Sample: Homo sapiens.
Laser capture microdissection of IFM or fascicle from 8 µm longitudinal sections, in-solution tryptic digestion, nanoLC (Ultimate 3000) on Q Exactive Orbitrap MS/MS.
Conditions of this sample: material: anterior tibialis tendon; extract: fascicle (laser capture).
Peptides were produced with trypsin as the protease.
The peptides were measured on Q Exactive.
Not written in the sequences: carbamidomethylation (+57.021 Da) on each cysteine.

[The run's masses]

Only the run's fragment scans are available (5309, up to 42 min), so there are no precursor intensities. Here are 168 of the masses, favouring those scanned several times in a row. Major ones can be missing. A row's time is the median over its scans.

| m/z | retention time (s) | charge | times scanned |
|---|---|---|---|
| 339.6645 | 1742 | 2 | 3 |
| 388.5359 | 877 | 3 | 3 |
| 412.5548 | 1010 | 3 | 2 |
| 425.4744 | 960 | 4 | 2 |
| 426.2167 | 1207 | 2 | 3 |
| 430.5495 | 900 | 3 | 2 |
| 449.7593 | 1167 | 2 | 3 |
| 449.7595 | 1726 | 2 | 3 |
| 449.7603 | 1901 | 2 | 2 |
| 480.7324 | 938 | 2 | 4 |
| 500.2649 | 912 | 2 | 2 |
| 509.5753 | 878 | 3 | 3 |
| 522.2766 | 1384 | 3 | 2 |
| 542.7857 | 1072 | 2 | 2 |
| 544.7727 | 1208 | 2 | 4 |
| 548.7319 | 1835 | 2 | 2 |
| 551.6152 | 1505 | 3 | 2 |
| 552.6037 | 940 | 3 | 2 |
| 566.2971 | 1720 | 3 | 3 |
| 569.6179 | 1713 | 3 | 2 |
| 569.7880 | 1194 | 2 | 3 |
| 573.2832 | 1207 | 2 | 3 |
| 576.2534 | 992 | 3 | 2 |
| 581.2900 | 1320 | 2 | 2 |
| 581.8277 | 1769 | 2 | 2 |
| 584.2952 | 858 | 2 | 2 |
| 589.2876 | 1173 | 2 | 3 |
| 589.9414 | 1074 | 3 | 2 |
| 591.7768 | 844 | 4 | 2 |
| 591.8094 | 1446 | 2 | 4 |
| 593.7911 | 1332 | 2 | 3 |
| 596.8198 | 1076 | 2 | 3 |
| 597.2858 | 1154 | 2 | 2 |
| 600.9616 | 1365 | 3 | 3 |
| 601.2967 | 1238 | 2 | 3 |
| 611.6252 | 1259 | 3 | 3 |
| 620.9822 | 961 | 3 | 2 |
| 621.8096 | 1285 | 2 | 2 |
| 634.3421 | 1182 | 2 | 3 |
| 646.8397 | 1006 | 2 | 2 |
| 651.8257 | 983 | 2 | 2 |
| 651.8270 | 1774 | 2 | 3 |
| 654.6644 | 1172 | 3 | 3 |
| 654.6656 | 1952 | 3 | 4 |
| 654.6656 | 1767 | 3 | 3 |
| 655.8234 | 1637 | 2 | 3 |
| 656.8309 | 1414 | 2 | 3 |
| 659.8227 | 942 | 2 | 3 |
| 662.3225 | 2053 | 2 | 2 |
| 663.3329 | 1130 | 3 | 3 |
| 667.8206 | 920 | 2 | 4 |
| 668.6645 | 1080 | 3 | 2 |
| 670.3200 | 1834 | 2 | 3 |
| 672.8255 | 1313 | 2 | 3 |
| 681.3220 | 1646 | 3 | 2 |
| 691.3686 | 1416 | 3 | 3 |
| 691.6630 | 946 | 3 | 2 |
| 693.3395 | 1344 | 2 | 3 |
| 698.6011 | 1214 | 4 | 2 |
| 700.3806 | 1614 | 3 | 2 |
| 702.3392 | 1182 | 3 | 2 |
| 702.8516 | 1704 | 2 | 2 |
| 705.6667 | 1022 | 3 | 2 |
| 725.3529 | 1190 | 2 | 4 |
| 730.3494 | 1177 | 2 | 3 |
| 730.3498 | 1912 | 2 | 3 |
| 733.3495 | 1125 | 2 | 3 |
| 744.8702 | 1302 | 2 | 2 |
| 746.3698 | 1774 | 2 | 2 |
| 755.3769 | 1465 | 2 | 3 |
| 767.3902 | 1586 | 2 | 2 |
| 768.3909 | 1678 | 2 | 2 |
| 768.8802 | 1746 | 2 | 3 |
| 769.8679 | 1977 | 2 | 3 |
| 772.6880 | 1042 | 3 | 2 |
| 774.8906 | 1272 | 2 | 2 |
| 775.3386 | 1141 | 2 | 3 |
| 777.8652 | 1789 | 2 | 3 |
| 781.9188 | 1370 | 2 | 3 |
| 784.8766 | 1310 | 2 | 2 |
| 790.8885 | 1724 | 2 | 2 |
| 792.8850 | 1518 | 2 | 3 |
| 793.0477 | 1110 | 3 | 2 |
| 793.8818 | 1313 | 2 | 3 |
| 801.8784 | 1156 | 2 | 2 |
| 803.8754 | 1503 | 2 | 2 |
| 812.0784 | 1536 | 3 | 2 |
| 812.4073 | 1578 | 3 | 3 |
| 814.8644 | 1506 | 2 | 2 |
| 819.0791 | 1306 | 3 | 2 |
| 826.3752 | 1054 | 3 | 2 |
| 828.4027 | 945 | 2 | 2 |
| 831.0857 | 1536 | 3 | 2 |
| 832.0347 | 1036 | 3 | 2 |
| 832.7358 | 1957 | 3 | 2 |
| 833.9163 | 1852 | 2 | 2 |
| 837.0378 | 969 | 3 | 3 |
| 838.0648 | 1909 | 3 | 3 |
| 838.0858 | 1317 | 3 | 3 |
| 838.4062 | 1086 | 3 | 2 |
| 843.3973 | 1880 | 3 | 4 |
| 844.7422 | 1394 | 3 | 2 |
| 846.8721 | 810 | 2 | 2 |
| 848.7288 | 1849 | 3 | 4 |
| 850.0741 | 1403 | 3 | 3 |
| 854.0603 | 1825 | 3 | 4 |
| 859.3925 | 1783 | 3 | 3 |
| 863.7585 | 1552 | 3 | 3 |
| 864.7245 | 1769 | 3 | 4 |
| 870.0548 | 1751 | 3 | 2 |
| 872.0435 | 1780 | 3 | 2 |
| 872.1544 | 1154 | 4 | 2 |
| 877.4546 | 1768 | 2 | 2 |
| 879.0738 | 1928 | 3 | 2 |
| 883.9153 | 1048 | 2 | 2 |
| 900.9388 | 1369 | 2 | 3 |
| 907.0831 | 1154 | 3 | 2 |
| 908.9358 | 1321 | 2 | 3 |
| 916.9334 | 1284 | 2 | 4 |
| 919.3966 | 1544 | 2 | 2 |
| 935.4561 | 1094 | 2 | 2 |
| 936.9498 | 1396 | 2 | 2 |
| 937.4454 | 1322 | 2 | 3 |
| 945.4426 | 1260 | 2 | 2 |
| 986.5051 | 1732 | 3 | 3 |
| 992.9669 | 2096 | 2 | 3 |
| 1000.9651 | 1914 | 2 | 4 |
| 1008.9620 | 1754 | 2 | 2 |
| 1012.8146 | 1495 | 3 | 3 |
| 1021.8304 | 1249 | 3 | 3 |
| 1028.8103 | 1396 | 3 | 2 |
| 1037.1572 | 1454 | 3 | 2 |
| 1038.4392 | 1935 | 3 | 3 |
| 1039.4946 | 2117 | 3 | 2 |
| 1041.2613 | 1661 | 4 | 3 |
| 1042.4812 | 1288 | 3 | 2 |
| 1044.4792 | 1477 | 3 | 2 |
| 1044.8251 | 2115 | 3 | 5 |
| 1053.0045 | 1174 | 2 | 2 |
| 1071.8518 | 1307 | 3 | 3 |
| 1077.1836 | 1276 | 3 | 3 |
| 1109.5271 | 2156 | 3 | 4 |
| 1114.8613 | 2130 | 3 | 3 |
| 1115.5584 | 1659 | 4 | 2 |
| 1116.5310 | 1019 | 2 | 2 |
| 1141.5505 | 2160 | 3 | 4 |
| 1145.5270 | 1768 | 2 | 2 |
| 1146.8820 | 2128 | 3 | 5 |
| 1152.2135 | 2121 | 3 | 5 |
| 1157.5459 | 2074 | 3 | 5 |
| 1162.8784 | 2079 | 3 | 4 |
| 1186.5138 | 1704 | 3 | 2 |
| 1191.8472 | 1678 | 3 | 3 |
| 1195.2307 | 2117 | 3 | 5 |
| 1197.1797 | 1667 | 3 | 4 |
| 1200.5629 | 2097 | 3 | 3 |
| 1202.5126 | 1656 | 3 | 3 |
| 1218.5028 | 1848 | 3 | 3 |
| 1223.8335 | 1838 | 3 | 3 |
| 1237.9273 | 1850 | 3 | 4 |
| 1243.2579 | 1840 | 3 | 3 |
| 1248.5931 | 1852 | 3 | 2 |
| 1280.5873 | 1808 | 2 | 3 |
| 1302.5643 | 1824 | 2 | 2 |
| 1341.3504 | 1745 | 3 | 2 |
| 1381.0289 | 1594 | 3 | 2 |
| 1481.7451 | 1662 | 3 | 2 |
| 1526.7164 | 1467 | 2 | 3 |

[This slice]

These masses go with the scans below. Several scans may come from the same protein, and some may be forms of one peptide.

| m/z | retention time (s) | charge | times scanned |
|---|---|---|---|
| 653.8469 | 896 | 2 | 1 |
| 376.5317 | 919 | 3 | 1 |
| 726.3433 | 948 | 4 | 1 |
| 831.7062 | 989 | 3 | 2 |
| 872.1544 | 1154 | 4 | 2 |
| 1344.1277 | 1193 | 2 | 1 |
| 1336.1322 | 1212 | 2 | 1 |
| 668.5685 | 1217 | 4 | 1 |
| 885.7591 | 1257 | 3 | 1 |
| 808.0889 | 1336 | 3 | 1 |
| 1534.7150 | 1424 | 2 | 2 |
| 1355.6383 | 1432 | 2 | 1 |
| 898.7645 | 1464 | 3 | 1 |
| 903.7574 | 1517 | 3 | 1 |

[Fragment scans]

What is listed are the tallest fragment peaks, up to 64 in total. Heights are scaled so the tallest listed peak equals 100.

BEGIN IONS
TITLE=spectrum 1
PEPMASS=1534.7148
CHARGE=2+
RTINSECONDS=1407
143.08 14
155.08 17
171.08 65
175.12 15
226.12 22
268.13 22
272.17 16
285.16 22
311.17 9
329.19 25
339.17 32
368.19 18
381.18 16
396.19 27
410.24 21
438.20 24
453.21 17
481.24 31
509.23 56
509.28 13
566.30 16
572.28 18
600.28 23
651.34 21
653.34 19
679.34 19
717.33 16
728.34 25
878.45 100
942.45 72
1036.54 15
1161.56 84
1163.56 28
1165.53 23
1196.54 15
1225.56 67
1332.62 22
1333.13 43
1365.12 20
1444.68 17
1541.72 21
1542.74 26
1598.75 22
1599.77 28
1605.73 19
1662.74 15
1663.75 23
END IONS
What each peak is:
y1 175.12
y2 272.17
y3 329.19
y7 717.33
y10 942.45
y13 1225.56
y17 1605.73
y18 1662.74
b8 679.34
y6-CH4SO 566.30
y7-CH4SO 653.34
y10-CH4SO 878.45
y13-CH4SO 1161.56
y16-CH4SO 1444.68
y17-CH4SO 1541.72
y18-CH4SO 1598.75
b17-H2O 1542.74
a8 651.34
int(PGA) 226.12
int(P(ox)GP) 268.13
int(PP(ox)GA) 339.17
int(P(ox)GPP(ox)) 381.18
int(P(ox)GPQ) 396.19
int(P(ox)GPP(ox)G) 438.20
int(P(ox)GPQG) 453.21
int(P(ox)GPP(ox)GA) 509.23
int(P(ox)GPQGF) 600.28
y18 isotope 1663.75
Shortlist:
* GLP(ox)GPP(ox)GAP(ox)GPQGFQGPPGEPGEPGASGPM(ox)GPR [very low]
Source protein: Collagen alpha-1(I) chain (COL1A1, P02452), if the peptide is right

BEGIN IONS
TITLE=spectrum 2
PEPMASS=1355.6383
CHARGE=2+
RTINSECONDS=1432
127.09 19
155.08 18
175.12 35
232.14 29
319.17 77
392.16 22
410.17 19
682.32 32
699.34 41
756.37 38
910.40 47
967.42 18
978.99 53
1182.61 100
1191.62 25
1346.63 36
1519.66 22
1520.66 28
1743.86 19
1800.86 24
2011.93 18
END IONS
What each peak is:
y1 175.12
y2 232.14
y3 319.17
y7 699.34
y8 756.37
y13 1191.62
y19 1743.86
y20 1800.86
y21++ 978.99
b5 410.17
b10 910.40
b11 967.42
b17 1519.66
b23 2011.93
y7-NH3 682.32
b5-H2O 392.16
precursor-H2O++ 1346.63
int(GP-CO) 127.09
int(GP) 155.08
b17 isotope 1520.66
Shortlist:
* (pyro)-QGPSGASGERGPPGPM(ox)GPPGLAGPPGESGR [fairly high]
Source protein: Collagen alpha-1(I) chain (COL1A1, P02452)

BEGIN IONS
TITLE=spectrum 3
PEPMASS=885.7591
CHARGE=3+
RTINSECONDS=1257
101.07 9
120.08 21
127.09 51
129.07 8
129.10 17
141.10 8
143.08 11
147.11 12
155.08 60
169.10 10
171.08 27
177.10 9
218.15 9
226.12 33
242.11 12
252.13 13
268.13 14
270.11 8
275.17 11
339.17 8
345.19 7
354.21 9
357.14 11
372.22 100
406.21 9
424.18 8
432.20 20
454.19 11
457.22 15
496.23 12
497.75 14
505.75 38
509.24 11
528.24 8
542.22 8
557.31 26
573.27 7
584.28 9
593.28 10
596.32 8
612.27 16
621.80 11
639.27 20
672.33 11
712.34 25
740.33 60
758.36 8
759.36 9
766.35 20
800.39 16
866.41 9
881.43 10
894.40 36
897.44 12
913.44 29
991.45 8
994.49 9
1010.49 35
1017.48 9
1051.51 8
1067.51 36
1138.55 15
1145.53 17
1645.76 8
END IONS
What each peak is:
y1 147.11
y2 218.15
y3 275.17
y4 372.22
y6 557.31
y7 672.33
y9 800.39
y10 913.44
y10++ 457.22
y11 1010.49
y11++ 505.75
y12 1067.51
y13 1138.55
y20++ 881.43
b2 129.07
b3 226.12
b8 740.33
b10 894.40
b11 991.45
b11++ 496.23
b13 1145.53
b13++ 573.27
b14++ 621.80
b17++ 759.36
b19 1645.76
y1-H2O 129.10
y4-H2O 354.21
b7-H2O 593.28
a2 101.07
a8 712.34
a10 866.41
int(PG-CO) 127.09
int(AP-CO) 141.10
int(P(ox)G-CO) 143.08
int(PG) 155.08
int(AP) 169.10
int(P(ox)G) 171.08
int(P(ox)GA) 242.11
int(PGP) 252.13
int(GPP(ox)) 268.13
int(PGD) 270.11
int(AGPP(ox)) 339.17
int(P(ox)GAD) 357.14
int(PGPPG) 406.21
int(PP(ox)GAD) 454.19
int(P(ox)GADGQ) 542.22
int(PGDRGE) 612.27
immonium F 120.08
Shortlist:
* GAPGDRGEPGPPGPAGFAGPP(ox)GADGQPGAK [fairly high]
Source protein: Collagen alpha-1(I) chain (COL1A1, P02452)

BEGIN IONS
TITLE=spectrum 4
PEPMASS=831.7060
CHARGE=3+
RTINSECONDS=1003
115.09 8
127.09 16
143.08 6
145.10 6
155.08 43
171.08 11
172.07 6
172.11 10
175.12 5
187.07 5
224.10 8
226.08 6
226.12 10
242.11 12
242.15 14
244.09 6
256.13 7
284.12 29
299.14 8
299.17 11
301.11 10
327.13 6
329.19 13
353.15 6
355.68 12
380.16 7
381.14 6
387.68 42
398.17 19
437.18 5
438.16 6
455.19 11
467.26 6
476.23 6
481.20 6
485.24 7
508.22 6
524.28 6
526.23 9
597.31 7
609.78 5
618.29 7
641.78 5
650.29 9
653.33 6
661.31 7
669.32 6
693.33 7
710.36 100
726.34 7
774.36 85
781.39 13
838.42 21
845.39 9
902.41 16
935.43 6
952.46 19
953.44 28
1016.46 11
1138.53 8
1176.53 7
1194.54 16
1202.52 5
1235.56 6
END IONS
What each peak is:
y1 175.12
y3 329.19
y4 476.23
y6 661.31
y7 774.36
y7++ 387.68
y8 845.39
y9 902.41
y10 1016.46
y12 1202.52
y13++ 650.29
b3 244.09
b4 301.11
b5 398.17
b7 526.23
b11 953.44
b14 1194.54
y6-CH4SO 597.31
y7-CH4SO 710.36
y7-CH4SO++ 355.68
y8-CH4SO 781.39
y9-CH4SO 838.42
y10-CH4SO 952.46
y12-CH4SO 1138.53
y13-CH4SO++ 618.29
y13-NH3++ 641.78
b3-H2O 226.08
b5-H2O 380.16
b7-H2O 508.22
b11-H2O 935.43
b14-H2O 1176.53
int(AGP) 226.12
int(AGP(ox)) 242.11
int(GEP) 284.12
int(P(ox)GQ) 299.14
int(GP(ox)K) 299.17
int(PGENG) 455.19
int(PAGP(ox)K) 467.26
int(PAGP(ox)KG) 524.28
Shortlist:
* GDAGPAGP(ox)KGEPGSPGENGAP(ox)GQM(ox)GPR [low]
Source protein: Collagen alpha-1(I) chain (COL1A1, P02452), if the peptide is right

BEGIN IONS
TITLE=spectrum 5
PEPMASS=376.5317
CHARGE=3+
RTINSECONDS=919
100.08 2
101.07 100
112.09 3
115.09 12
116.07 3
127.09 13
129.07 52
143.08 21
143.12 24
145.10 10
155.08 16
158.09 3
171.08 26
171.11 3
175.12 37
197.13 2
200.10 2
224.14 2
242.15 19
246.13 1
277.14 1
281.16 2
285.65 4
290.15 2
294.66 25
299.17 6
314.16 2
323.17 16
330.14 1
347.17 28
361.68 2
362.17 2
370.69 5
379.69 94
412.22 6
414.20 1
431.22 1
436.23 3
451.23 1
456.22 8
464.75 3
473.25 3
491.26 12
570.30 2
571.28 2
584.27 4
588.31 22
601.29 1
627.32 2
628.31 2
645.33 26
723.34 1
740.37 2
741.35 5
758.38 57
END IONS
What each peak is:
y1 175.12
y2 290.15
y3 347.17
y5 588.31
y5++ 294.66
y6 645.33
y6++ 323.17
y7 758.38
y7++ 379.69
y8++ 436.23
y9++ 464.75
b2 129.07
b3 200.10
y1-NH3 158.09
y3-NH3 330.14
y5-H2O 570.30
y5-NH3 571.28
y5-H2O++ 285.65
y6-H2O 627.32
y6-NH3 628.31
y6-H2O++ 314.16
y7-H2O 740.37
y7-NH3 741.35
y7-H2O++ 370.69
y10-H2O++ 491.26
a2 101.07
int(AA-CO) 115.09
int(AA) 143.08
int(GL-CO) 143.12
int(P(ox)G) 171.08
int(GL) 171.11
int(P(ox)K) 242.15
int(GP(ox)K) 299.17
int(P(ox)GP(ox)K) 412.22
int(P(ox)KGD) 414.20
int(P(ox)GP(ox)KGD) 584.27
immonium R-NH3 112.09
Shortlist:
* GAAGLP(ox)GP(ox)KGDR [very low]
* GAAGIP(ox)GP(ox)KGDR [very low]
Source protein: Collagen alpha-1(I) chain (COL1A1, P02452), if the peptide is right

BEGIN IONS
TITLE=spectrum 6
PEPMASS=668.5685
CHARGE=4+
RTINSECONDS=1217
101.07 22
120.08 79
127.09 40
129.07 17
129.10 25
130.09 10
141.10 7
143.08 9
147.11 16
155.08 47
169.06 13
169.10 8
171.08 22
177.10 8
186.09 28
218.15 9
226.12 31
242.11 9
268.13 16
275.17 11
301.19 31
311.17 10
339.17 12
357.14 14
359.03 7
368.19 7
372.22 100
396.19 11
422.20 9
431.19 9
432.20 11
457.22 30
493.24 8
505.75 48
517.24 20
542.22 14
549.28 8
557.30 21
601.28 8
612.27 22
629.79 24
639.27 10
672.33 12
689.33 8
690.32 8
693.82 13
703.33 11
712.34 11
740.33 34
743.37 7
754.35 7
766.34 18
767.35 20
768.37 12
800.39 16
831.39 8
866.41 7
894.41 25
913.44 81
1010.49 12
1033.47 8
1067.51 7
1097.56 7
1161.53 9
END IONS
Relative to scan 3, this peptide measures about 15.99 Da heavier. Recurring here: scan 3's y6, y7, y9, y10, y10++, y11, y11++ and y12. Shifted by that mass, divided by the ion's charge: that scan's b13 to 1161.53, b14++ to 629.79, b17++ to 767.35.
What each peak is:
y1 147.11
y2 218.15
y3 275.17
y4 372.22
y6 557.30
y7 672.33
y8 743.37
y9 800.39
y10 913.44
y10++ 457.22
y11 1010.49
y11++ 505.75
y12 1067.51
b2 129.07
b3 226.12
b8 740.33
b10 894.41
b13 1161.53
b14++ 629.79
b16++ 693.82
b17++ 767.35
b19++ 831.39
y1-H2O 129.10
y1-NH3 130.09
a2 101.07
a8 712.34
a10 866.41
int(PG-CO) 127.09
int(AP-CO) 141.10
int(P(ox)G-CO) 143.08
int(PG) 155.08
int(AP) 169.10
int(P(ox)G) 171.08
int(GQ) 186.09
int(P(ox)GA) 242.11
int(GPP(ox)) 268.13
int(P(ox)GPA) 339.17
int(P(ox)GAD) 357.14
int(P(ox)GPAG) 396.19
int(PGPP(ox)G) 422.20
int(PP(ox)GPAG) 493.24
int(P(ox)GADGQ) 542.22
int(PGDRGE) 612.27
immonium F 120.08
Shortlist:
* GAPGDRGEPGPP(ox)GPAGFAGPP(ox)GADGQPGAK [medium]
Source protein: Collagen alpha-1(I) chain (COL1A1, P02452), if the peptide is right

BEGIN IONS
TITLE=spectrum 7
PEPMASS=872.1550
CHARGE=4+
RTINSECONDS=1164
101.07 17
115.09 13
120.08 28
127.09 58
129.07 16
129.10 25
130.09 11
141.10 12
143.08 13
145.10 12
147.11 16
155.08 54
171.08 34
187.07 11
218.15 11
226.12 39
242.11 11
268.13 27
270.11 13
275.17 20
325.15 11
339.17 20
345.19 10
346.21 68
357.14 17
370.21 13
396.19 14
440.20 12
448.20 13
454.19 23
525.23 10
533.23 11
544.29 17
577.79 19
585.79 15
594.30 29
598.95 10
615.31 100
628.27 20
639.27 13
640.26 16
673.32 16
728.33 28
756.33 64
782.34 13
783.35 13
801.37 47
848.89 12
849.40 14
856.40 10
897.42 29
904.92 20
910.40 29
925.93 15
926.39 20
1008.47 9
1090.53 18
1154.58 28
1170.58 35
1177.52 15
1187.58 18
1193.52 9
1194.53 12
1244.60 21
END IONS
What each peak is:
y1 147.11
y2 218.15
y3 275.17
y4 346.21
y7 615.31
y9 801.37
y13 1170.58
y13++ 585.79
y19++ 856.40
y20++ 904.92
b2 129.07
b3 242.11
b8 756.33
b10 910.40
b13 1177.52
b23++ 1008.47
y1-H2O 129.10
y1-NH3 130.09
a2 101.07
a8 728.33
int(GPA) 226.12
int(GPP(ox)) 268.13
int(PGD) 270.11
int(GPP(ox)G) 325.15
int(P(ox)GPA) 339.17
int(AP(ox)GD) 357.14
int(P(ox)GAK) 370.21
int(P(ox)GPAG) 396.19
int(PP(ox)GAD) 454.19
int(P(ox)GDRGE) 628.27
immonium F 120.08
Shortlist:
* GAP(ox)GDRGEPGPP(ox)GPAGFAGPP(ox)GADGQP(ox)GAKGEPGDAGAK [very low]
* GAP(ox)GDRGEP(ox)GPPGPAGFAGPP(ox)GADGQP(ox)GAKGEPGDAGAK [very low]
Source protein: Collagen alpha-1(I) chain (COL1A1, P02452), if the peptide is right

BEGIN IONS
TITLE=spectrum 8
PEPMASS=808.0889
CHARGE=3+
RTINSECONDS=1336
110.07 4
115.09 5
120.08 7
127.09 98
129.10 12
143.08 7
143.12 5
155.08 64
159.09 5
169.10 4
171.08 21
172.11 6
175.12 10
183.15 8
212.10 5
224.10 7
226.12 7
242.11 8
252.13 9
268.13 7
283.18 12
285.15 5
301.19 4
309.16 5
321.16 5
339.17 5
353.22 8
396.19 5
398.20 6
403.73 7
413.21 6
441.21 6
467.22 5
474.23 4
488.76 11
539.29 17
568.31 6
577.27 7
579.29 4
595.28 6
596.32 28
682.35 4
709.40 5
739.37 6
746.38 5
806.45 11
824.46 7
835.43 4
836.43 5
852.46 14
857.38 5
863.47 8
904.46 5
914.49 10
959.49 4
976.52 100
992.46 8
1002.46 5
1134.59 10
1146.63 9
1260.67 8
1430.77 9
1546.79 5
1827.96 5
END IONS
What each peak is:
y1 175.12
y5 539.29
y6 596.32
y7 709.40
y8 806.45
y8++ 403.73
y9 863.47
y10 976.52
y10++ 488.76
y12 1146.63
y13 1260.67
y15 1430.77
y19 1827.96
y19++ 914.49
y25++ 1134.59
b2 155.08
b3 252.13
b4 309.16
b5 396.19
b6 467.22
b8 595.28
y6-NH3 579.29
y10-NH3 959.49
b8-H2O 577.27
a2 127.09
int(P(ox)G-CO) 143.08
int(AP) 169.10
int(P(ox)G) 171.08
int(PGS-H2O) 224.10
int(GAP) 226.12
int(PGS) 242.11
int(P(ox)GP) 268.13
int(PGK) 283.18
int(GLN) 285.15
int(PPGS) 339.17
int(PGKD) 398.20
int(PGSAGA) 441.21
int(PGKDGL) 568.31
Shortlist:
* GPPGSAGAPGKDGLNGLP(ox)GPIGPP(ox)GPR [medium]
Source protein: Collagen alpha-1(I) chain (COL1A1, P02452), if the peptide is right

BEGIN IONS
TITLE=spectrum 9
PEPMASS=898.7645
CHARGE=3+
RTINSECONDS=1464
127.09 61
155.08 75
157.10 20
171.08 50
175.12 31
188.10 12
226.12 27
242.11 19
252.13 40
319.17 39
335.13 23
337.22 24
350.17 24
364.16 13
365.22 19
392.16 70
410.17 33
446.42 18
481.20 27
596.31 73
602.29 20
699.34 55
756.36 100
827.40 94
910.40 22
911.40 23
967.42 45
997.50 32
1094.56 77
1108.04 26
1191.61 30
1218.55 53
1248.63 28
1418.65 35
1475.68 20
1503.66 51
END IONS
Against scan 2, the neutral mass is about 15.99 Da lighter. Recurring here: scan 2's b5, b10, b11, y1, y3, y7, y8 and y13. Shifted by that mass: scan 2's b17 to 1503.66.
What each peak is:
y1 175.12
y3 319.17
y6 602.29
y7 699.34
y7++ 350.17
y8 756.36
y9 827.40
y11 997.50
y12 1094.56
y13 1191.61
y13++ 596.31
y14 1248.63
b5 410.17
b6 481.20
b10 910.40
b11 967.42
b14 1218.55
b17 1503.66
b4-H2O 335.13
b5-H2O 392.16
int(GP-CO) 127.09
int(GP) 155.08
int(AGP) 226.12
int(GPS) 242.11
int(GPP) 252.13
int(PPGL) 365.22
b10 isotope 911.40
Shortlist:
* (pyro)-QGPSGASGERGPPGPMGPPGLAGPPGESGR [high]
Source protein: Collagen alpha-1(I) chain (COL1A1, P02452)

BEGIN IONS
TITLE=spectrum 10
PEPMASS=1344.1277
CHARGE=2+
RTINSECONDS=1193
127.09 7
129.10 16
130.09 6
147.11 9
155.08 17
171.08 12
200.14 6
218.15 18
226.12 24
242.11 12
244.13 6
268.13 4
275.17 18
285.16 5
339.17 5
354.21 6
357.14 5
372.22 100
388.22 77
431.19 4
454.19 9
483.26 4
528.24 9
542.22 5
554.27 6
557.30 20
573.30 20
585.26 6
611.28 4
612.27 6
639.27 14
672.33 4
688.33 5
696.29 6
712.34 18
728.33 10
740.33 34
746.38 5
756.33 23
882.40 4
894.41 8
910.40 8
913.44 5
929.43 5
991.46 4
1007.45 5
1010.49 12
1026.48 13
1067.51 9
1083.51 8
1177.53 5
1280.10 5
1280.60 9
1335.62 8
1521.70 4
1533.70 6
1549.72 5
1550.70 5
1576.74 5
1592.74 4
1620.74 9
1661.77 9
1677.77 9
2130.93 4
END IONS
Compared with scan 3, this peptide measures about 31.99 Da heavier. Recurring here: that scan's y2, y3, y4, y6, y7, y10, y11 and y12. Shifted by that mass: scan 3's b13 to 1177.53, b19 to 1677.77.
What each peak is:
y1 147.11
y2 218.15
y3 275.17
y4 372.22
y6 557.30
y7 672.33
y10 913.44
y11 1010.49
y12 1067.51
y28++ 1280.10
b3 226.12
b6 554.27
b8 740.33
b10 910.40
b11 1007.45
b13 1177.53
b18 1620.74
b19 1677.77
b24 2130.93
y1-H2O 129.10
y1-NH3 130.09
y2-H2O 200.14
y4-H2O 354.21
y5-NH3 483.26
a8 712.34
a10 882.40
a18 1592.74
precursor-NH3++ 1335.62
int(PG-CO) 127.09
int(PG) 155.08
int(P(ox)G) 171.08
int(P(ox)GA) 242.11
int(P(ox)GP) 268.13
int(P(ox)GPA) 339.17
int(GEP(ox)G) 357.14
int(PP(ox)GAD) 454.19
int(P(ox)GADGQ) 542.22
int(PGDRGE) 612.27
y28++ isotope 1280.60
Shortlist:
* GAPGDRGEP(ox)GPP(ox)GPAGFAGPP(ox)GADGQPGAK [low]
* GAP(ox)GDRGEPGPP(ox)GPAGFAGPP(ox)GADGQPGAK [very low]
Source protein: Collagen alpha-1(I) chain (COL1A1, P02452), if the peptide is right

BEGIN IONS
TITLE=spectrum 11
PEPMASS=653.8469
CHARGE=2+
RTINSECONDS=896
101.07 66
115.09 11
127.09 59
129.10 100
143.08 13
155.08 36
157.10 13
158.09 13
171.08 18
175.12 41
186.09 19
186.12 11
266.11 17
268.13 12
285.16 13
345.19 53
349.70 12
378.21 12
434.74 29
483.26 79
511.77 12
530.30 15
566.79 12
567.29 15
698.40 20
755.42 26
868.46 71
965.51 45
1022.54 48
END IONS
What each peak is:
y1 175.12
y3 345.19
y5 530.30
y7 698.40
y7++ 349.70
y8 755.42
y8++ 378.21
y9 868.46
y9++ 434.74
y10 965.51
y10++ 483.26
y11 1022.54
y11++ 511.77
b2 157.10
b3 285.16
b13++ 566.79
y1-NH3 158.09
y12-NH3++ 567.29
b3-NH3 268.13
a2 129.10
int(GP-CO) 127.09
int(P(ox)G-CO) 143.08
int(GP) 155.08
int(P(ox)G) 171.08
int(QG) 186.09
int(GK) 186.12
immonium Q 101.07
Shortlist:
* GVQGPP(ox)GPAGKP(ox)GR [medium]
Source protein: Collagen alpha-1(V) chain (COL5A1, P20908), if the peptide is right

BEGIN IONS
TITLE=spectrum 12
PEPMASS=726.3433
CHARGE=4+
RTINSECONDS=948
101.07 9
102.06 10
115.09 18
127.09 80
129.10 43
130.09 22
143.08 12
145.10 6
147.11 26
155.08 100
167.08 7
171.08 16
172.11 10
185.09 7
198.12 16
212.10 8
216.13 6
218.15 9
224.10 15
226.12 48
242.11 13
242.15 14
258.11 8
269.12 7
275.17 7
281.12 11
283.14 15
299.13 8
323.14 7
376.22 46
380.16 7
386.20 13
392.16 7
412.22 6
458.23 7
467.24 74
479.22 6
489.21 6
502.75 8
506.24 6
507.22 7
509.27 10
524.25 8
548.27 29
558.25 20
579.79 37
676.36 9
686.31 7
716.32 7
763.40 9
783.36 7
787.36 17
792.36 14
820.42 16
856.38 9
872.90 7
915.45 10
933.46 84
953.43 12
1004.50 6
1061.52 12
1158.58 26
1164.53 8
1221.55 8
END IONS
What each peak is:
y1 147.11
y2 218.15
y3 275.17
y4 376.22
y6 548.27
y7 676.36
y8 763.40
y9 820.42
y10 933.46
y10++ 467.24
y11 1004.50
y11++ 502.75
y12 1061.52
y13 1158.58
y13++ 579.79
b2 155.08
b3 242.11
b4 299.13
b6 524.25
b10 792.36
b20++ 872.90
y1-H2O 129.10
y1-NH3 130.09
y10-H2O 915.45
y10-H2O++ 458.23
b3-H2O 224.10
b4-H2O 281.12
b6-H2O 506.24
b6-NH3 507.22
a2 127.09
int(P(ox)G-CO) 143.08
int(PS-H2O) 167.08
int(P(ox)G) 171.08
int(PS) 185.09
int(PQ-CO) 198.12
int(GPG) 212.10
int(SK) 216.13
int(PQ) 226.12
int(P(ox)K) 242.15
int(P(ox)GS) 258.11
int(GPGG) 269.12
int(GPQ) 283.14
int(P(ox)GSK) 386.20
int(P(ox)GP(ox)K) 412.22
int(PGGPP(ox)G) 479.22
int(PP(ox)GP(ox)K) 509.27
int(P(ox)GSKGD) 558.25
immonium Q 101.07
immonium E 102.06
Shortlist:
* GPSGPQGPGGPP(ox)GP(ox)KGNSGEPGAP(ox)GSKGDTGAK [very low]
* GPSGPQGPGGP(ox)P(ox)GPKGNSGEPGAP(ox)GSKGDTGAK [very low]
* GPSGPQGP(ox)GGPP(ox)GPKGNSGEPGAP(ox)GSKGDTGAK [very low]
Source protein: Collagen alpha-1(I) chain (COL1A1, P02452), if the peptide is right

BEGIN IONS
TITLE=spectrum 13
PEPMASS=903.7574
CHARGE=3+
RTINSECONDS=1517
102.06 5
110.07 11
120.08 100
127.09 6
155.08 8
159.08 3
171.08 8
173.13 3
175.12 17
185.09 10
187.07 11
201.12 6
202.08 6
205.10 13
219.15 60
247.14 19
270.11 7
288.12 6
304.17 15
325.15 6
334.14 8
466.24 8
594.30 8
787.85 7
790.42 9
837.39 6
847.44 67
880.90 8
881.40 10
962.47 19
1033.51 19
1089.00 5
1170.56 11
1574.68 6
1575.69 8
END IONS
What each peak is:
y1 175.12
y3 466.24
y4 594.30
y6 790.42
y7 847.44
y8 962.47
y9 1033.51
y10 1170.56
y13++ 787.85
y14++ 837.39
y15++ 880.90
b2 247.14
b3 304.17
a2 219.15
int(GP-CO) 127.09
int(GP) 155.08
int(GE-CO) 159.08
int(SL-CO) 173.13
int(GE) 187.07
int(SL) 201.12
int(NS) 202.08
int(FG) 205.10
int(DGP) 270.11
int(GET) 288.12
int(FGE) 334.14
immonium E 102.06
immonium H 110.07
immonium F 120.08
y15++ isotope 881.40
Shortlist:
* VFGETTNSLSVAW(diox)DHADGPVQQYR [fairly high]
Source protein: Collagen alpha-1(XII) chain (COL12A1, Q99715)

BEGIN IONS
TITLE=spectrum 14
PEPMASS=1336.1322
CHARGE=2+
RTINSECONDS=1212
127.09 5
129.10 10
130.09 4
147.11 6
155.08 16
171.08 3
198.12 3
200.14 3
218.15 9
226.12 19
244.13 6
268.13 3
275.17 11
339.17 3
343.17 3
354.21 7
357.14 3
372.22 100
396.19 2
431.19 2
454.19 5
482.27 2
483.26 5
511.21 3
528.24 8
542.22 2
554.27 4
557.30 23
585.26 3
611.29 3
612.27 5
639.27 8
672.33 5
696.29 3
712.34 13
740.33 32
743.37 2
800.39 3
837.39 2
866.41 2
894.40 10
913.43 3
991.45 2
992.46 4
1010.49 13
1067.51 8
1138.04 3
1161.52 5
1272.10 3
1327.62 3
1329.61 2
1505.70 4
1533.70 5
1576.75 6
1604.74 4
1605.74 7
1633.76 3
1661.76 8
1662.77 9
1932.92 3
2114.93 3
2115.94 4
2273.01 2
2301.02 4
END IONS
Against scan 3, the neutral mass is about 15.99 Da heavier. Recurring here: scan 3's y3, y4, y6, y7, y9, y10, y11 and y12. Shifted by that mass: that scan's b13 to 1161.52, b19 to 1661.76.
What each peak is:
y1 147.11
y2 218.15
y3 275.17
y4 372.22
y6 557.30
y7 672.33
y8 743.37
y9 800.39
y10 913.43
y11 1010.49
y12 1067.51
y28++ 1272.10
b3 226.12
b6 554.27
b7 611.29
b8 740.33
b9 837.39
b10 894.40
b11 991.45
b13 1161.52
b15 1329.61
b17 1533.70
b18 1604.74
b19 1661.76
y1-H2O 129.10
y1-NH3 130.09
y2-H2O 200.14
y4-H2O 354.21
y5-NH3 483.26
y19-H2O 1662.77
a3 198.12
a8 712.34
a10 866.41
a17 1505.70
a18 1576.75
a19 1633.76
precursor-NH3++ 1327.62
int(PG-CO) 127.09
int(PG) 155.08
int(P(ox)G) 171.08
int(GPP(ox)) 268.13
int(P(ox)GPA) 339.17
int(RGE) 343.17
int(P(ox)GAD) 357.14
int(P(ox)GPAG) 396.19
int(PP(ox)GAD) 454.19
int(PP(ox)GADG) 511.21
int(PGDRGE) 612.27
b18 isotope 1605.74
Shortlist:
* GAPGDRGEPGPP(ox)GPAGFAGPP(ox)GADGQPGAK [medium]
Source protein: Collagen alpha-1(I) chain (COL1A1, P02452), if the peptide is right

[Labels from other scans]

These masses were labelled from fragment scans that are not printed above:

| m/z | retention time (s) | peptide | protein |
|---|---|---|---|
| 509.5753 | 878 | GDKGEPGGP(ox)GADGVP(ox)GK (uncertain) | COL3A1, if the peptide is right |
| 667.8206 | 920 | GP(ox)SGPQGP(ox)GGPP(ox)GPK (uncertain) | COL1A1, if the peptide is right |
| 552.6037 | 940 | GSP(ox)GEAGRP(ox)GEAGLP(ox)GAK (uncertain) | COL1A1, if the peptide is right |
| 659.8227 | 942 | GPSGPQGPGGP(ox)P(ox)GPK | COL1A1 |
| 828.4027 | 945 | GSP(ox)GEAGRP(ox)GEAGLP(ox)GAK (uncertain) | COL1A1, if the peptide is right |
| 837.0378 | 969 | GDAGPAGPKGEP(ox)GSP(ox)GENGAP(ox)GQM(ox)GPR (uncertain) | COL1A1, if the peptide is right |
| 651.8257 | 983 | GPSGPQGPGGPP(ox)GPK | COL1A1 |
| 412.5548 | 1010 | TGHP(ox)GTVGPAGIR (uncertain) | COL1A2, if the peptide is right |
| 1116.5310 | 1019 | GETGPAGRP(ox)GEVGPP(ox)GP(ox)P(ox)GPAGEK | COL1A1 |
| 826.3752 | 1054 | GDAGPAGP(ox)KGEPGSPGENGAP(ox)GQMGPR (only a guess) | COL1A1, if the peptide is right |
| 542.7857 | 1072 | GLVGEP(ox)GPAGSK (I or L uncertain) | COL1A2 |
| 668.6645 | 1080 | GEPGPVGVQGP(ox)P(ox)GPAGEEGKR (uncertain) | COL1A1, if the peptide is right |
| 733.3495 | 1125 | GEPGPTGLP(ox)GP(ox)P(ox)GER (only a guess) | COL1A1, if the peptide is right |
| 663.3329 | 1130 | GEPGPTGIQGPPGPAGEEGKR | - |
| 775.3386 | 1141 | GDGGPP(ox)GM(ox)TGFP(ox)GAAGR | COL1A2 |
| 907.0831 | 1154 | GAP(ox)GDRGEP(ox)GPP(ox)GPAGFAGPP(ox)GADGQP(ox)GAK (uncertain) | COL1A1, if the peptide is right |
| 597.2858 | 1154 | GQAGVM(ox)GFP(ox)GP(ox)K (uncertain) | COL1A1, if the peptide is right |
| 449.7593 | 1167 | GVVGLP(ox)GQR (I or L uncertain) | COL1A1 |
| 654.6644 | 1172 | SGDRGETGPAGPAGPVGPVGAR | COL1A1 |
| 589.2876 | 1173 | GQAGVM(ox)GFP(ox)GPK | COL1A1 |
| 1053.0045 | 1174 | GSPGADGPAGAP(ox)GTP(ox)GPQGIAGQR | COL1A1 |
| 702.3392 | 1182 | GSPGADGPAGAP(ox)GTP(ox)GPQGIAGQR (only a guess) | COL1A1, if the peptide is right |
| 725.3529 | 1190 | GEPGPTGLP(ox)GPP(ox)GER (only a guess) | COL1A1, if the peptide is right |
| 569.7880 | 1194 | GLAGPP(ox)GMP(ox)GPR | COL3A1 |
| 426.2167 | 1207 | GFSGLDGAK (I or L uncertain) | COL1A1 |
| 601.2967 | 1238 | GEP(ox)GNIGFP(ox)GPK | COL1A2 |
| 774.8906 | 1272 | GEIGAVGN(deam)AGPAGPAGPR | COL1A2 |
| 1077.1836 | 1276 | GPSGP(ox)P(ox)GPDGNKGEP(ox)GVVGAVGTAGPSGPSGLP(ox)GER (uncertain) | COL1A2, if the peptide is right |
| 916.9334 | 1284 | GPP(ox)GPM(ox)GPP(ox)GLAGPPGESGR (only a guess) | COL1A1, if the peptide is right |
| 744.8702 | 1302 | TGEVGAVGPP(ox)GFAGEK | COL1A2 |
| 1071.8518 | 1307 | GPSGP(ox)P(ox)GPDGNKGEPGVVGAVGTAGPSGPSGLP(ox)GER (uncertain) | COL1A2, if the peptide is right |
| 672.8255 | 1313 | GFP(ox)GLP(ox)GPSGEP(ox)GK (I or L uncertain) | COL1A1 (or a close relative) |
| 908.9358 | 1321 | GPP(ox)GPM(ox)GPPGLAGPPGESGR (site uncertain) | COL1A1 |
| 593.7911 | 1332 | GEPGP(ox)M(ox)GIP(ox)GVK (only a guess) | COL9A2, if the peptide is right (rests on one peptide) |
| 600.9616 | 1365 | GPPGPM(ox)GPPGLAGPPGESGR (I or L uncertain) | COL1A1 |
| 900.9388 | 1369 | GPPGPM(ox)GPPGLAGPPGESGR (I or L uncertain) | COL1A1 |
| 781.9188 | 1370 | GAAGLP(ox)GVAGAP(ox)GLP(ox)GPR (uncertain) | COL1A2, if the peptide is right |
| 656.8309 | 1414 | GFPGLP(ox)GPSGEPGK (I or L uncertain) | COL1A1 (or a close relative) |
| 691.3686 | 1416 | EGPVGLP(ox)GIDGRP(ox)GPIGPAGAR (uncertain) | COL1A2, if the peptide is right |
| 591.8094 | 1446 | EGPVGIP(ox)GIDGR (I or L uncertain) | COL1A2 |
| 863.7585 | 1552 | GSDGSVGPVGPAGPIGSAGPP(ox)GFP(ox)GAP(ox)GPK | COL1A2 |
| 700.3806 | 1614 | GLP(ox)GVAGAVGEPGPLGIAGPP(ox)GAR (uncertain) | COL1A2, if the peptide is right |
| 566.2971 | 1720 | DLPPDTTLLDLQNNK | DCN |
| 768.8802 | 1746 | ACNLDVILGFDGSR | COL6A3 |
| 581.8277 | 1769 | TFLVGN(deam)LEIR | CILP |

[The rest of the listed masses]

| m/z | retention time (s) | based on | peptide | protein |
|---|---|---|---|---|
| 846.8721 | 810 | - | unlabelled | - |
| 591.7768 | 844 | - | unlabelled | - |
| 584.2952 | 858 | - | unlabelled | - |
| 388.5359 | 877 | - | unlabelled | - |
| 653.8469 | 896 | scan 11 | GVQGPP(ox)GPAGKP(ox)GR (uncertain) | COL5A1, if the peptide is right |
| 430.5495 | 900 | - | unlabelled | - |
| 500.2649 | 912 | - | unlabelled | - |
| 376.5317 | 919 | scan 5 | GAAGLP(ox)GP(ox)KGDR (only a guess) | COL1A1, if the peptide is right |
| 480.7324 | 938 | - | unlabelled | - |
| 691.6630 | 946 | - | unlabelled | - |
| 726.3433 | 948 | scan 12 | GPSGPQGPGGPP(ox)GP(ox)KGNSGEPGAP(ox)GSKGDTGAK (only a guess) | COL1A1, if the peptide is right |
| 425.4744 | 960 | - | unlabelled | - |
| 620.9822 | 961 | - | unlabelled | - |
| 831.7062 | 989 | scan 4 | GDAGPAGP(ox)KGEPGSPGENGAP(ox)GQM(ox)GPR (uncertain) | COL1A1, if the peptide is right |
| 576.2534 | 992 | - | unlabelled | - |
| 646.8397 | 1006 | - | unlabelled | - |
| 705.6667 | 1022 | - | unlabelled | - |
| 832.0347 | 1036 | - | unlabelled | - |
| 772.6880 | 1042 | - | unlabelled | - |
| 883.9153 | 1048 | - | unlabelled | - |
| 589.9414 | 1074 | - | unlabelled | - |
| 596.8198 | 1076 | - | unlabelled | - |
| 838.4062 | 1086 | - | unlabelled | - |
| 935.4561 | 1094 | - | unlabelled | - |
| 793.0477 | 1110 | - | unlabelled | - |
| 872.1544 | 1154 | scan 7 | GAP(ox)GDRGEPGPP(ox)GPAGFAGPP(ox)GADGQP(ox)GAKGEPGDAGAK (only a guess) | COL1A1, if the peptide is right |
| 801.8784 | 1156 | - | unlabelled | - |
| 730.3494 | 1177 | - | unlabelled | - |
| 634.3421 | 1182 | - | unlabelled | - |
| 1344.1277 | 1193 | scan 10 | GAPGDRGEP(ox)GPP(ox)GPAGFAGPP(ox)GADGQPGAK (uncertain) | COL1A1, if the peptide is right |
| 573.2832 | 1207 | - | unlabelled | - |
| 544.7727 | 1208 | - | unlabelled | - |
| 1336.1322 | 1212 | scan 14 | GAPGDRGEPGPP(ox)GPAGFAGPP(ox)GADGQPGAK (uncertain) | COL1A1, if the peptide is right |
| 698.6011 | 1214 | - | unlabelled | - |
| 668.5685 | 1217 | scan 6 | GAPGDRGEPGPP(ox)GPAGFAGPP(ox)GADGQPGAK (uncertain) | COL1A1, if the peptide is right |
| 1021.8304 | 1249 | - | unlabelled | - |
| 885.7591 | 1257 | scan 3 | GAPGDRGEPGPPGPAGFAGPP(ox)GADGQPGAK | COL1A1 |
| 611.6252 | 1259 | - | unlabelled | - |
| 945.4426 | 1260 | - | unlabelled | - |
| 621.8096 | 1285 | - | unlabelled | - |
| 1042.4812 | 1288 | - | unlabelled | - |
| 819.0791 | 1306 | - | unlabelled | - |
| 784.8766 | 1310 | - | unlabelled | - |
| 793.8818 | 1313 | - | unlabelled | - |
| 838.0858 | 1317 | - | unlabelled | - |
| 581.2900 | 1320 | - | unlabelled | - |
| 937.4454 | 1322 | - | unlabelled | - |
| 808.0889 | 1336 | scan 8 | GPPGSAGAPGKDGLNGLP(ox)GPIGPP(ox)GPR (uncertain) | COL1A1, if the peptide is right |
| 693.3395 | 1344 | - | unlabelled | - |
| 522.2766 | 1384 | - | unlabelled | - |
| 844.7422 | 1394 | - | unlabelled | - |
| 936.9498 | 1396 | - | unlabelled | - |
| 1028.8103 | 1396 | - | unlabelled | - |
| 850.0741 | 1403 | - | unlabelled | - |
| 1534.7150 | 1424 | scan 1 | GLP(ox)GPP(ox)GAP(ox)GPQGFQGPPGEPGEPGASGPM(ox)GPR (only a guess) | COL1A1, if the peptide is right |
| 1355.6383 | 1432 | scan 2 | (pyro)-QGPSGASGERGPPGPM(ox)GPPGLAGPPGESGR | COL1A1 |
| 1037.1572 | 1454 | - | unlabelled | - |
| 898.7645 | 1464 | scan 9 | (pyro)-QGPSGASGERGPPGPMGPPGLAGPPGESGR | COL1A1 |
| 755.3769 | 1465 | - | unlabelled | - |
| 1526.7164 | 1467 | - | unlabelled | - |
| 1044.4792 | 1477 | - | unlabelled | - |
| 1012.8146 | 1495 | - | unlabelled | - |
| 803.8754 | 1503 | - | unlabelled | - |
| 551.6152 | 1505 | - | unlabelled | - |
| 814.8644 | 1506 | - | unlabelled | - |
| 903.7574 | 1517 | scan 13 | VFGETTNSLSVAW(diox)DHADGPVQQYR | COL12A1 |
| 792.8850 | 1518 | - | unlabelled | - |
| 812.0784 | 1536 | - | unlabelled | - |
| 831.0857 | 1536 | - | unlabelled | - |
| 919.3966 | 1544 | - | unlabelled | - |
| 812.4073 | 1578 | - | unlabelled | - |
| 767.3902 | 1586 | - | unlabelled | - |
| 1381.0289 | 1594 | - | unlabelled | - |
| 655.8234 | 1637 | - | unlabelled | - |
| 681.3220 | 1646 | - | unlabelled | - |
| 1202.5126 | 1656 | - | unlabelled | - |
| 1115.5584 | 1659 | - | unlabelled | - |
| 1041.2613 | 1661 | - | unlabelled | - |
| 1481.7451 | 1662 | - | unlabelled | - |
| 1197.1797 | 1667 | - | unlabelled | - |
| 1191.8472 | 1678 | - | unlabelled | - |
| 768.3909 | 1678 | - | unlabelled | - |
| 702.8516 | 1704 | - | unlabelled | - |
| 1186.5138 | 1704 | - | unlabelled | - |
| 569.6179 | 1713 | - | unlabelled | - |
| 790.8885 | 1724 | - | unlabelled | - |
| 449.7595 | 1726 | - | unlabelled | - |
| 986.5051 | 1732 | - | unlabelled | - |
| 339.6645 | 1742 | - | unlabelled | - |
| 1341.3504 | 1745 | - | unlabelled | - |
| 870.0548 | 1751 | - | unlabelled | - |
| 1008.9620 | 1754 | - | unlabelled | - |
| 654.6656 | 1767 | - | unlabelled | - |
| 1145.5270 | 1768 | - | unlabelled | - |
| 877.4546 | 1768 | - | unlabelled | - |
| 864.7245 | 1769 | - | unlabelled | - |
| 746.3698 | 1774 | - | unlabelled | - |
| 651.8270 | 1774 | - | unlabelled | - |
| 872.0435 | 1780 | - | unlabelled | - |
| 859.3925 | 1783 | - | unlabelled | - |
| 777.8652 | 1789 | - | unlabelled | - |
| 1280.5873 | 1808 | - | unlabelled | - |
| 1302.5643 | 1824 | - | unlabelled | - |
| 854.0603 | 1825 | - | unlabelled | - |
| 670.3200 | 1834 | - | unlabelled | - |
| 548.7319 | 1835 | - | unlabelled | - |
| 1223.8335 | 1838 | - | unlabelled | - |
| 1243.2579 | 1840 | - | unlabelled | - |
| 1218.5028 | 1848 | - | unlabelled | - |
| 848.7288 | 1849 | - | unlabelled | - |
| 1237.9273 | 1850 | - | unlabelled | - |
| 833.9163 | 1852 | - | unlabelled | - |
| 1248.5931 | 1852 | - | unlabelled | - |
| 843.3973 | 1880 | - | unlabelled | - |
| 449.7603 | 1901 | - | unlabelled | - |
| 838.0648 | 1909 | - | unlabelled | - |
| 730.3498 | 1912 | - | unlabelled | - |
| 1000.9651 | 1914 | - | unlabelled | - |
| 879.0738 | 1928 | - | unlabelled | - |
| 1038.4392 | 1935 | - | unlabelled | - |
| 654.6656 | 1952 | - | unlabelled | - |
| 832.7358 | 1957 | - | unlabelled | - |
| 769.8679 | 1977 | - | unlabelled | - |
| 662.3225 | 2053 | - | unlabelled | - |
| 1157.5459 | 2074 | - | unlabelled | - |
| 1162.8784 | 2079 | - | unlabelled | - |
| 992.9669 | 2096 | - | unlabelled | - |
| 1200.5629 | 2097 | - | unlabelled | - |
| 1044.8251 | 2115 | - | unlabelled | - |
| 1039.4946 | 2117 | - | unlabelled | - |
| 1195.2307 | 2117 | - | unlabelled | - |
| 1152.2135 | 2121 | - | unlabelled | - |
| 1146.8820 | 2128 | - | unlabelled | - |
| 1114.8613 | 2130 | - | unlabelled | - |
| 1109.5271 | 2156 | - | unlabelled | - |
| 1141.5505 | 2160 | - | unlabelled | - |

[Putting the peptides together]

- Scans 2, 3 and 9: 2 peptides of Collagen alpha-1(I) chain (COL1A1, P02452). These scans cover residues 797-826 and 985-1014 of its 1464 residues. Scans 1, 4, 5, 6, 7, 8, 10, 12 and 14 may belong here too.